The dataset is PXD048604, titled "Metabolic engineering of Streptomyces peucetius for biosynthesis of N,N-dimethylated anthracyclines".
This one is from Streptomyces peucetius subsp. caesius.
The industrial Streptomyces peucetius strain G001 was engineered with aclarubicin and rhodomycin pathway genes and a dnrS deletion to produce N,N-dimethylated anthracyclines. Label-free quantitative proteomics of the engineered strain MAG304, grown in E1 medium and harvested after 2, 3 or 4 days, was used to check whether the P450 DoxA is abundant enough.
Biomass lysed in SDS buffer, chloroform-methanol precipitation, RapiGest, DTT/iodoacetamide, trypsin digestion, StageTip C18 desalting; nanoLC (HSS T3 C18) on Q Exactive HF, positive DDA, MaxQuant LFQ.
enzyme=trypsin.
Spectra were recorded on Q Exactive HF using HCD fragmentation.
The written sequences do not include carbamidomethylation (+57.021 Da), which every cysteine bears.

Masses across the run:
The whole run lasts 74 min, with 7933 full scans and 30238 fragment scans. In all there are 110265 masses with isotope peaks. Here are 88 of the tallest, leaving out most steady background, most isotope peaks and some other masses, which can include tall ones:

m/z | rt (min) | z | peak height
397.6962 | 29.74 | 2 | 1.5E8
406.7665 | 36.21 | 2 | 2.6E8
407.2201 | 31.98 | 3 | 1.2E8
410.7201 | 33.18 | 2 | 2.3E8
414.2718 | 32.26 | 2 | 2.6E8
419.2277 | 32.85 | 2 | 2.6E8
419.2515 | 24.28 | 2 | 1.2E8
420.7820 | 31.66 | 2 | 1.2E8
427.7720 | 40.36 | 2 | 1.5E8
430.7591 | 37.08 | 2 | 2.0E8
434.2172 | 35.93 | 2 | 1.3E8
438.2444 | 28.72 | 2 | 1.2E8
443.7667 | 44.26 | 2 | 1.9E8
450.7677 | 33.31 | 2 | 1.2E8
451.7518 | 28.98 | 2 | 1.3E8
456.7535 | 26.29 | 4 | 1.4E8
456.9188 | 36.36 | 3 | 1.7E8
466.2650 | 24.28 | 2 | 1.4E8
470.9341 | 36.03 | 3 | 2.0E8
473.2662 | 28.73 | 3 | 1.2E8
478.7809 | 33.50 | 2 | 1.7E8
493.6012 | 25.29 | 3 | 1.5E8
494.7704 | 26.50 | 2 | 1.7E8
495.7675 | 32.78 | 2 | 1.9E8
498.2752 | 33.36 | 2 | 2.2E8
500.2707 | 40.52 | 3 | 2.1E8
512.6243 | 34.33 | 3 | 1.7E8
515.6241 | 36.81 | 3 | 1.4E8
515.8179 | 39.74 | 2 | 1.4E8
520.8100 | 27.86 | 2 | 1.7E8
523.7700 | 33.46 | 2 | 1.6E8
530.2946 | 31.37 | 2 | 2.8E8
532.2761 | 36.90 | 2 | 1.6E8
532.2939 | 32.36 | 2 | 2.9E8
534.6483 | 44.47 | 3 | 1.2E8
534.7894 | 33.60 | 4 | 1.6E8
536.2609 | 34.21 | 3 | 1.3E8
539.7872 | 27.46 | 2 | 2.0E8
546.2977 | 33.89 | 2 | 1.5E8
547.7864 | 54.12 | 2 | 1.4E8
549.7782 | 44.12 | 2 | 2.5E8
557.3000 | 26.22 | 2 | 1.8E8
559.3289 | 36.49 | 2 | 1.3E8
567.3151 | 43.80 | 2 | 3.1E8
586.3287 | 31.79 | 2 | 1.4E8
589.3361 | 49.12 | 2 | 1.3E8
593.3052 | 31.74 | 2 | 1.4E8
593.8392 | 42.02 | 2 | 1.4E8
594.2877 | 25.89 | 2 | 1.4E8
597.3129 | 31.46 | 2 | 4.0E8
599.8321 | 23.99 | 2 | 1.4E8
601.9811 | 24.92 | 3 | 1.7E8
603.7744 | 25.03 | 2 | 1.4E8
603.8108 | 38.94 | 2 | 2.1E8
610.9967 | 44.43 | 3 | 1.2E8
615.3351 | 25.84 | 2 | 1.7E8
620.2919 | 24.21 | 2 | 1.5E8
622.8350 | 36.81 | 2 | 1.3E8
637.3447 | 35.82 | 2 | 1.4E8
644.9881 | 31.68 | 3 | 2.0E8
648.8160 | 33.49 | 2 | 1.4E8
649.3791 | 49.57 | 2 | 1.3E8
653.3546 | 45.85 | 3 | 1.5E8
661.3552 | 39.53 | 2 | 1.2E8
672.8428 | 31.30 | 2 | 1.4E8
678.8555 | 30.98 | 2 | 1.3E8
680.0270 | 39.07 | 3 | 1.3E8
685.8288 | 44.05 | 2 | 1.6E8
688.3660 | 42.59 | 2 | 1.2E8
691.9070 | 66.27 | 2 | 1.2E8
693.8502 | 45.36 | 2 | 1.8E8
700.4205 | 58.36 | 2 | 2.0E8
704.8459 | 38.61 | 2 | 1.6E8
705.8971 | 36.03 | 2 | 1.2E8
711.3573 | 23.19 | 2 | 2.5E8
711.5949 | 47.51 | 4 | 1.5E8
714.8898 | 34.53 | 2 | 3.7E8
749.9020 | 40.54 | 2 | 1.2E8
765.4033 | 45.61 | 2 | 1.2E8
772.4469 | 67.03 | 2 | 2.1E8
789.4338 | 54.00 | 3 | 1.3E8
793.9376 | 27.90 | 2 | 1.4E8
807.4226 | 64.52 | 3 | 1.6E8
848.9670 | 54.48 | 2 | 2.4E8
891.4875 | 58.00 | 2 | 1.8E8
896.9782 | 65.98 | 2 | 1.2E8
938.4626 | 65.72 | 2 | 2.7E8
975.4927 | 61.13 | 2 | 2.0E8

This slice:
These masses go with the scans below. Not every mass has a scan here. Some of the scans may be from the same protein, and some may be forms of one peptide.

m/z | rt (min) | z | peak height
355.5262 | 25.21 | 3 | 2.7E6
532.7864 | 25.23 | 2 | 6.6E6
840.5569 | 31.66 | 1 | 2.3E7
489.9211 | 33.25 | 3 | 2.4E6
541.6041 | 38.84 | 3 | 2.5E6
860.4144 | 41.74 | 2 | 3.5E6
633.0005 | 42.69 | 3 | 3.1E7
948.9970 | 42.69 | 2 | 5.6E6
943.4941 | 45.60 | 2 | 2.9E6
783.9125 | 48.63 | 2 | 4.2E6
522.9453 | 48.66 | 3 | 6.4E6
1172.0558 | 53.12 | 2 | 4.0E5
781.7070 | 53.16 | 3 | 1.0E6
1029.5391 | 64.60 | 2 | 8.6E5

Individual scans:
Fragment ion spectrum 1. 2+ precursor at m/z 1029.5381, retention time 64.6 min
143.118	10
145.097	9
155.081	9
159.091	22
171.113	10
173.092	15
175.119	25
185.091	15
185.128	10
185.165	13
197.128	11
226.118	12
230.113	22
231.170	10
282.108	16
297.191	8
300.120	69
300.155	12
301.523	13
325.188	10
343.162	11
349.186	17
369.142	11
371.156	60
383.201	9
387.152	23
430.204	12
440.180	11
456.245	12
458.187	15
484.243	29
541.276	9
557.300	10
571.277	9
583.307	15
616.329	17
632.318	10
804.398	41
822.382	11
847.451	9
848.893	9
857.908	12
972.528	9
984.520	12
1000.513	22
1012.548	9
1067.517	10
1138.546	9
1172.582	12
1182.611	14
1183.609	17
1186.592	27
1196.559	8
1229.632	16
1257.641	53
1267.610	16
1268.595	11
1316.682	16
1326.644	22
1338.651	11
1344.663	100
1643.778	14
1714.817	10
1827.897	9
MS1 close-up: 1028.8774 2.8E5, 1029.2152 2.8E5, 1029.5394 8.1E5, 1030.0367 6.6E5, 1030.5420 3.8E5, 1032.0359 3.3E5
Assignment: TAGFAEARPVWASPSDALVL
Confidence: 99%
Fragment ions: 1344.663 is b13, 300.120 is int PSD, 371.156 is int PSDA, 1257.641 is b12, 804.398 is b8, 484.243 is int PSDAL, 1186.592 is b11, 387.152 is int SPSD, 1000.513 is b10, 159.091 is imm(W), 230.113 is b3, 1326.644 is b13-H2O, 1229.632 is a12, 282.108 is int PSD-H2O, 583.307 is int PSDALV, 173.092 is b2, 1643.778 is b16, 857.908 is b17++, 300.155 is int DAL, 430.204 is b5-H2O, 343.162 is int ASPS, 822.382 is b16++, 1714.817 is b17, 231.170 is y2, 155.081 is b2-H2O, 541.276 is int PVWAS, 145.097 is a2, 1827.897 is b18, 972.528 is a10

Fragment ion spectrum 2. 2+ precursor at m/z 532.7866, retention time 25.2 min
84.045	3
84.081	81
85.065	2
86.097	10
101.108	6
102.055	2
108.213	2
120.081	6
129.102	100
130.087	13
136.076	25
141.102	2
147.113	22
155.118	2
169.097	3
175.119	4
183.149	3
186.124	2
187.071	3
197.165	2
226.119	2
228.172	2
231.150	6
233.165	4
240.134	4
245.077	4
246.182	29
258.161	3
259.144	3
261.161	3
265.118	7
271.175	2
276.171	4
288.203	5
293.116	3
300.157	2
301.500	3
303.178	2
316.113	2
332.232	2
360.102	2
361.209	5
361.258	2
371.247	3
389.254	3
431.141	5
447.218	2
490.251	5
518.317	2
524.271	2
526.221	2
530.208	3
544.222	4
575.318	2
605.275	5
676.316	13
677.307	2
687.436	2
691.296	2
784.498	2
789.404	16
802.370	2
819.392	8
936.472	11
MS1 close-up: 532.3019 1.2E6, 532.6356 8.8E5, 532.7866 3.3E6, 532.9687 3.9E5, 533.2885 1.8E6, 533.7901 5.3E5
Assignment: KFIADEDVK
Confidence: 99%
From: Glutamine synthetase (glnA, A0ABY6I4A8)
Fragment ions: 129.102 is y1-H2O, 84.081 is imm(K-NH3), 246.182 is y2, 147.113 is y1, 789.404 is y7, 130.087 is y1-NH3, 676.316 is y6, 936.472 is y8, 86.097 is imm(L/I), 819.392 is b7, 120.081 is imm(F), 101.108 is a1, 431.141 is int ADED, 490.251 is y4, 605.275 is y5, 361.209 is y3, 276.171 is b2, 389.254 is b3, 258.161 is b2-H2O, 259.144 is b2-NH3, 371.247 is b3-H2O, 84.045 is imm(E-H2O), 575.318 is b5, 360.102 is int DED, 228.172 is y2-H2O, 802.370 is b7-NH3, 316.113 is int ADE, 300.157 is int IAD, 361.258 is a3, 524.271 is parent-NH3++, 102.055 is imm(E)

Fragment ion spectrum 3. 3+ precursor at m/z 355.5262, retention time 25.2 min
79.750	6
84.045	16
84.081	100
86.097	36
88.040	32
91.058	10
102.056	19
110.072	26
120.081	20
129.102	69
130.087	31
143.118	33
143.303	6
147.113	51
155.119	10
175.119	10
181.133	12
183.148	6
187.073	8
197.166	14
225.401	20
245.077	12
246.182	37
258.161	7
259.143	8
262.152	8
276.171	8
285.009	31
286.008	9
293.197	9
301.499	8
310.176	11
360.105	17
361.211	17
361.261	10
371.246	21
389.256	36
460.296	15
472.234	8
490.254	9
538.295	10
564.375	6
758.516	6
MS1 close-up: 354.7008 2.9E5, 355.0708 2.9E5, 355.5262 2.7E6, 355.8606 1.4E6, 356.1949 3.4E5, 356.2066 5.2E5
The same neutral mass as scan 2, at another charge and at about the same time. Shared peaks include that scan's b2, b3, y1, y2, y3 and y4.
Assignment: KFIADEDVK
Confidence: 99%
From: Glutamine synthetase (glnA, A0ABY6I4A8)
Fragment ions: 84.081 is imm(K-NH3), 129.102 is y1-H2O, 147.113 is y1, 246.182 is y2, 86.097 is imm(L/I), 389.256 is b3, 88.040 is imm(D), 130.087 is y1-NH3, 371.246 is b3-H2O, 120.081 is imm(F), 102.056 is imm(E), 360.105 is int DED, 361.211 is y3, 84.045 is imm(E-H2O), 460.296 is b4, 361.261 is a3, 490.254 is y4, 259.143 is b2-NH3, 276.171 is b2, 472.234 is y4-H2O, 258.161 is b2-H2O

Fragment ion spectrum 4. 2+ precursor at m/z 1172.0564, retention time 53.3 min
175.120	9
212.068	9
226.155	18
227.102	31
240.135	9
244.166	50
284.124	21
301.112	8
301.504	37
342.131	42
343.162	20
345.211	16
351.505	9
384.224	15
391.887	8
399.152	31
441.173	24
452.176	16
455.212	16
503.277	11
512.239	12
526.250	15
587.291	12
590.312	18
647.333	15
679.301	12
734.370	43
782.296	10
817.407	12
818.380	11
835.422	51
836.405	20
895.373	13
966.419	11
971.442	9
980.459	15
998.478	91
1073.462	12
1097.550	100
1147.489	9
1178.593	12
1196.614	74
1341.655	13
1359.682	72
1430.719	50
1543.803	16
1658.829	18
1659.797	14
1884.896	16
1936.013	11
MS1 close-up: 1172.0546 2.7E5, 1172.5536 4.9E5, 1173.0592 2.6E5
Assignment: TDGGAGPEDLAYVVYTSGSTGTPK
Confidence: 99%
Fragment ions: 1097.550 is y11, 998.478 is y10, 1196.614 is y12, 1359.682 is y13, 835.422 is y9, 244.166 is y2, 1430.719 is y14, 734.370 is y8, 342.131 is int PED, 399.152 is int GPED, 227.102 is int PE, 441.173 is b6-H2O, 284.124 is int GPE, 1658.829 is y16, 226.155 is y2-H2O, 590.312 is y6, 1543.803 is y15, 345.211 is y3, 455.212 is int PEDL, 647.333 is y7, 526.250 is int PEDLA, 384.224 is y4-H2O, 980.459 is y10-H2O, 1341.655 is y13-H2O, 895.373 is b10-H2O, 1178.593 is y12-H2O, 817.407 is y9-H2O, 966.419 is b11-H2O, 818.380 is y9-NH3, 503.277 is y5, 782.296 is b9-H2O, 1147.489 is b12, 301.112 is int DGGA

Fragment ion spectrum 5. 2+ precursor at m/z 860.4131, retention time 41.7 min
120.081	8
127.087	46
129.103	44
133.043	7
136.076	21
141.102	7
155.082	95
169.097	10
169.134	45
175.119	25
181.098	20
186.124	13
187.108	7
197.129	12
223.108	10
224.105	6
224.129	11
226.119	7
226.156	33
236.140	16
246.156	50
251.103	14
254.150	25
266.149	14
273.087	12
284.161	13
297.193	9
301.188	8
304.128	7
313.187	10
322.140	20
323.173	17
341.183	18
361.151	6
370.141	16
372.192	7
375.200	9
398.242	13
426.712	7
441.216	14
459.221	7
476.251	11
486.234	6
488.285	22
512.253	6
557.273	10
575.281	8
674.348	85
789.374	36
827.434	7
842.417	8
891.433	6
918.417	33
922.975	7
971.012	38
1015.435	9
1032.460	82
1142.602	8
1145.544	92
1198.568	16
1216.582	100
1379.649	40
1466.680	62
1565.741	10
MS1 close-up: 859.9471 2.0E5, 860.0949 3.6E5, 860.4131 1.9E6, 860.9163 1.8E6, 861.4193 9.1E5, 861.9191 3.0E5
Assignment: GPVSYALNEDGELEAR
Confidence: 99%
Fragment ions: 1216.582 is y11, 155.082 is b2, 1145.544 is y10, 674.348 is y6, 1032.460 is y9, 1466.680 is y13, 246.156 is y2, 127.087 is a2, 169.134 is int PV-CO, 1379.649 is y12, 789.374 is y7, 918.417 is y8, 226.156 is a3, 254.150 is b3, 175.119 is y1, 488.285 is y4, 136.076 is imm(Y), 322.140 is int SYA, 341.183 is b4, 323.173 is b4-H2O, 236.140 is b3-H2O, 1198.568 is y11-H2O, 251.103 is int SY, 266.149 is int PVS-H2O, 284.161 is int PVS, 197.129 is int PV, 1565.741 is y14, 169.097 is int VS-H2O, 313.187 is a4, 223.108 is int SY-CO, 557.273 is b6-H2O, 375.200 is y3, 1015.435 is y9-NH3, 575.281 is b6, 304.128 is int SYA-H2O, 187.108 is int VS, 486.234 is b5-H2O

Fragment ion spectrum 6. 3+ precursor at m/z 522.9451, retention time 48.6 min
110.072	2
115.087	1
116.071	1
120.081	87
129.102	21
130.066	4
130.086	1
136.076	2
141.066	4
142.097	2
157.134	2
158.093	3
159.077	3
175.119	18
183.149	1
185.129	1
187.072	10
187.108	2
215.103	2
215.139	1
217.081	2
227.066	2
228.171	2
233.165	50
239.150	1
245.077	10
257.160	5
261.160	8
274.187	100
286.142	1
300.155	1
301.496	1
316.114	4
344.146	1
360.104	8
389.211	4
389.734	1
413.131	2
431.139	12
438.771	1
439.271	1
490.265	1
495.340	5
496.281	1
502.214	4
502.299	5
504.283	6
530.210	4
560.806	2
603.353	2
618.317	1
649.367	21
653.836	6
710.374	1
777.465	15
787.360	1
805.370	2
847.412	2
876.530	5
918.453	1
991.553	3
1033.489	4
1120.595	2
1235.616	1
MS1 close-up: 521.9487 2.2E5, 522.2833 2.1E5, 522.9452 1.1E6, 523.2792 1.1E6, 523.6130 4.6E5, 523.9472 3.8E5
Assignment: FIADEDVKFIDVR
Confidence: 99%
From: Glutamine synthetase (glnA, A0ABY6I4A8)
Fragment ions: 274.187 is y2, 120.081 is imm(F), 233.165 is a2, 649.367 is y5, 175.119 is y1, 777.465 is y6, 431.139 is int ADED, 187.072 is int AD, 245.077 is int DE, 360.104 is int DED, 261.160 is b2, 653.836 is y11++, 504.283 is int KFID, 502.299 is y4, 876.530 is y7, 257.160 is y2-NH3, 389.211 is y3, 316.114 is int ADE, 159.077 is int AD-CO, 991.553 is y8, 158.093 is y1-NH3, 157.134 is int IA-CO, 228.171 is int VK, 217.081 is int DE-CO, 187.108 is int DV-CO, 560.806 is y9++, 227.066 is int DE-H2O, 1120.595 is y9, 215.103 is int DV, 439.271 is y7++ M+1, 438.771 is y7++, 618.317 is y10++, 185.129 is int IA, 918.453 is b8, 710.374 is y12++, 496.281 is y8++, 344.146 is int EDV, 1235.616 is y10, 490.265 is int DVKF, 300.155 is int IAD

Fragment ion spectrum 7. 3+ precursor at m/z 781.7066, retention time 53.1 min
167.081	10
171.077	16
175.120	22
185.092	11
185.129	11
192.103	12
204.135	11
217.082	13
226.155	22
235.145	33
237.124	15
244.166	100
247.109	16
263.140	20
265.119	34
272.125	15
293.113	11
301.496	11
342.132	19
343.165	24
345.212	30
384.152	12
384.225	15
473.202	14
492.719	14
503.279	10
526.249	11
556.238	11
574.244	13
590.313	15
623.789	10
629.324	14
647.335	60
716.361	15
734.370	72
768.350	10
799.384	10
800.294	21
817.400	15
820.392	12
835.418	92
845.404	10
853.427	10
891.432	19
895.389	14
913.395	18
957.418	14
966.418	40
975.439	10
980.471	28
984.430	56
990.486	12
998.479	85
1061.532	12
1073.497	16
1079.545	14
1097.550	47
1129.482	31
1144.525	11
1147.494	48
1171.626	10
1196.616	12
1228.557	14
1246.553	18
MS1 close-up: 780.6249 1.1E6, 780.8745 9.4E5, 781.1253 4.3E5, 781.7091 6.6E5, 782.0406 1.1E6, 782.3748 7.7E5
The same neutral mass as scan 4, in a different charge state and at about the same time. Recurring here: scan 4's y5, y6, y7, y8, y9, y10, y11 and y12.
Assignment: TDGGAGPEDLAYVVYTSGSTGTPK
Confidence: 99%
Fragment ions: 244.166 is y2, 835.418 is y9, 998.479 is y10, 734.370 is y8, 647.335 is y7, 984.430 is b11, 1147.494 is b12, 1097.550 is y11, 966.418 is b11-H2O, 265.119 is int YT, 235.145 is int YV-CO, 1129.482 is b12-H2O, 345.212 is y3, 980.471 is y10-H2O, 226.155 is y2-H2O, 263.140 is int YV, 342.132 is int PED, 1246.553 is b13, 913.395 is b10, 247.109 is int YT-H2O, 384.225 is y4-H2O, 817.400 is y9-H2O, 716.361 is y8-H2O, 237.124 is int YT-CO, 590.313 is y6, 1079.545 is y11-H2O, 1228.557 is b13-H2O, 629.324 is y7-H2O, 895.389 is b10-H2O, 217.082 is b2, 1196.616 is y12, 384.152 is b5-H2O, 185.129 is int LA, 526.249 is int PEDLA, 556.238 is b7, 503.279 is y5

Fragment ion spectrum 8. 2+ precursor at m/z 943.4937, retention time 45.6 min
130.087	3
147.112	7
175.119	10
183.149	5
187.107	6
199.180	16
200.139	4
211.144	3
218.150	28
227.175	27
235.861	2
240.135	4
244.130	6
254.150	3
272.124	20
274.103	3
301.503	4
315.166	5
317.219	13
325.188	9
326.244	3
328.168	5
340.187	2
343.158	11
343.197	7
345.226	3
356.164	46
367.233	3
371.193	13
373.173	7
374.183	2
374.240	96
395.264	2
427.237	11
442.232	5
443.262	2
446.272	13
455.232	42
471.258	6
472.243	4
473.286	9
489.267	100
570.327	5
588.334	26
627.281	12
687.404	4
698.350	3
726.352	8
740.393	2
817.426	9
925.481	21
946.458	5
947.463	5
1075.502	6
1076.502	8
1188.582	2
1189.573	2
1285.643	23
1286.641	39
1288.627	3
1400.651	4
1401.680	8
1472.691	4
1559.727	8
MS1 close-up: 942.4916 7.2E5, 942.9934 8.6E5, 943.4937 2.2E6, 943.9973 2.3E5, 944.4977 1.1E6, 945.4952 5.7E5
Assignment: LLVSADPIEEGTADQAVR at M+2
Confidence: 99%
Fragment ions: 1286.641 is y12 M+1, 227.175 is b2, 1285.643 is y12, 199.180 is a2, 175.119 is y1, 473.286 is y4, 817.426 is y8, 1076.502 is y10 M+1, 1075.502 is y10, 947.463 is y9 M+1, 946.458 is y9, 1400.651 is y13, 326.244 is b3, 345.226 is y3, 1188.582 is y11, 395.264 is b4-H2O

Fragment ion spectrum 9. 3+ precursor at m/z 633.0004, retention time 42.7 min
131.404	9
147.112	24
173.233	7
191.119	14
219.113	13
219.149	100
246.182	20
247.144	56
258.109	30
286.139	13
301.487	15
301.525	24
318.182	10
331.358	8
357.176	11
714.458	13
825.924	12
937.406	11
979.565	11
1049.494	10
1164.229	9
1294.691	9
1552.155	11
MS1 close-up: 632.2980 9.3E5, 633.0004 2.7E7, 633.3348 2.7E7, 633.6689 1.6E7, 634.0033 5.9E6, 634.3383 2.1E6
Assignment: VFAADVADEHQLQQVVK
Confidence: 90%
Fragment ions: 219.149 is a2, 247.144 is b2, 258.109 is int AAD, 147.112 is y1, 246.182 is y2, 191.119 is int FA-CO, 714.458 is y6, 219.113 is int FA, 286.139 is int ADV, 825.924 is y15++, 357.176 is int AADV, 979.565 is y8, 318.182 is b3, 1294.691 is y11

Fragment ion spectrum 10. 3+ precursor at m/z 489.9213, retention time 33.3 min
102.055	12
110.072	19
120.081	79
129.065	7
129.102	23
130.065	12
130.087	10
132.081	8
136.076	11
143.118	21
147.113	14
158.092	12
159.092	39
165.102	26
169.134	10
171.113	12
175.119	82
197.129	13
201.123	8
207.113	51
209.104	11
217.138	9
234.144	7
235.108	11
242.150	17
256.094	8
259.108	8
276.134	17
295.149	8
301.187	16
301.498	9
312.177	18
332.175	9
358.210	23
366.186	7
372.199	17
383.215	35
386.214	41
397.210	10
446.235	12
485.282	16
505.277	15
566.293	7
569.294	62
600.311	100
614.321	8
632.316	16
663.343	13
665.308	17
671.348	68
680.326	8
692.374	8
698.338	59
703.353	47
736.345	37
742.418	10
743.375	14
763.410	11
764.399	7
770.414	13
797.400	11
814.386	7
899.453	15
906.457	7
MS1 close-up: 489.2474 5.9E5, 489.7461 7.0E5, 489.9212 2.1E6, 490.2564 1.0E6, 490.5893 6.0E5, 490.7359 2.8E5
Assignment: RGTGIDAVEWAHR
Confidence: 99%
Fragment ions: 600.311 is b6, 175.119 is y1, 671.348 is b7, 569.294 is y4, 698.338 is y5, 159.092 is imm(W), 383.215 is y3, 143.118 is int GI-CO, 110.072 is imm(H), 312.177 is y2, 372.199 is b4, 485.282 is b5, 899.453 is b9, 770.414 is b8, 102.055 is imm(E), 158.092 is b3++, 171.113 is int GI, 797.400 is y6, 209.104 is int AH, 742.418 is a8, 680.326 is y5-H2O, 295.149 is y2-NH3, 366.186 is y3-NH3
Likely interfering peptide: AGIACFGPGK/2 at m/z 489.25, with 129.065 is b2, 147.113 is y1, 242.150 is b3, 301.187 is y3, 358.210 is y4, 505.277 is y5, 665.308 is y6, 736.345 is y7

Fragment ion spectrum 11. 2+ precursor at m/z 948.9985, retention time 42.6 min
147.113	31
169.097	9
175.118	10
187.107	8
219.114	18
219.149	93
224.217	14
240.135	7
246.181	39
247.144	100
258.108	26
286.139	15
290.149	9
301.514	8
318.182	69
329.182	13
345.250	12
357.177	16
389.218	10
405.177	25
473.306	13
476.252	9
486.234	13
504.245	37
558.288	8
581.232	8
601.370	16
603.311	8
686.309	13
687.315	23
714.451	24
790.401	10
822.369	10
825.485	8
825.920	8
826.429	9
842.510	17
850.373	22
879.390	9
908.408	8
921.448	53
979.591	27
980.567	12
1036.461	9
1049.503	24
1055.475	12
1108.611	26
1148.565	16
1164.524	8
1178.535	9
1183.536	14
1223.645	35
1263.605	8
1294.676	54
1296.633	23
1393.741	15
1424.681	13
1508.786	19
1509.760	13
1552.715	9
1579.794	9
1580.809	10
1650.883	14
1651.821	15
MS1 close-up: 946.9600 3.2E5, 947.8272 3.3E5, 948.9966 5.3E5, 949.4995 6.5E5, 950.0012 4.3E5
The same neutral mass as scan 9, at another charge and at about the same time. Recurring here: scan 9's b2, b3, y1, y2, y6, y11 and y15++.
Assignment: VFAADVADEHQLQQVVK
Confidence: 99%
Fragment ions: 247.144 is b2, 219.149 is a2, 318.182 is b3, 1294.676 is y11, 246.181 is y2, 504.245 is b5, 1223.645 is y10, 147.113 is y1, 258.108 is int AAD, 1108.611 is y9, 405.177 is int FAAD, 714.451 is y6, 1296.633 is b12, 1508.786 is y13, 219.114 is int FA, 842.510 is y7, 601.370 is y5, 357.177 is int AADV, 1651.821 is b15, 1393.741 is y12, 286.139 is int ADV, 1183.536 is b11, 1424.681 is b13, 486.234 is b5-H2O, 473.306 is y4, 345.250 is y3, 1055.475 is b10, 389.218 is b4, 1580.809 is y14 M+1, 790.401 is y14++, 826.429 is y15++ M+1, 290.149 is int FAA, 476.252 is a5, 1579.794 is y14, 825.485 is y7-NH3, 603.311 is b6, 825.920 is y15++

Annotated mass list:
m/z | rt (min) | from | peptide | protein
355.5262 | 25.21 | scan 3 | KFIADEDVK | glnA
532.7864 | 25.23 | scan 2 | KFIADEDVK | glnA
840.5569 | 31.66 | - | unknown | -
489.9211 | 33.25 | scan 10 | RGTGIDAVEWAHR | -
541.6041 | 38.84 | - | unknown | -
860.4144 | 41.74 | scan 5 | GPVSYALNEDGELEAR | -
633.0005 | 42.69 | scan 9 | VFAADVADEHQLQQVVK | -
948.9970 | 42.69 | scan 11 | VFAADVADEHQLQQVVK | -
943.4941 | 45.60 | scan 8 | LLVSADPIEEGTADQAVR at M+2 | -
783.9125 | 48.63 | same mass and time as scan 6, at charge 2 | FIADEDVKFIDVR | glnA
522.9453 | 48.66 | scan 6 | FIADEDVKFIDVR | glnA
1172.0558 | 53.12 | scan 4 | TDGGAGPEDLAYVVYTSGSTGTPK | -
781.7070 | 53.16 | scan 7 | TDGGAGPEDLAYVVYTSGSTGTPK | -
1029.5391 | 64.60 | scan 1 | TAGFAEARPVWASPSDALVL | -

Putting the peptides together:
- Scans 2, 3 and 6: 2 peptides of Glutamine synthetase (glnA, A0ABY6I4A8). These scans cover residues 10-23 of its 469 residues.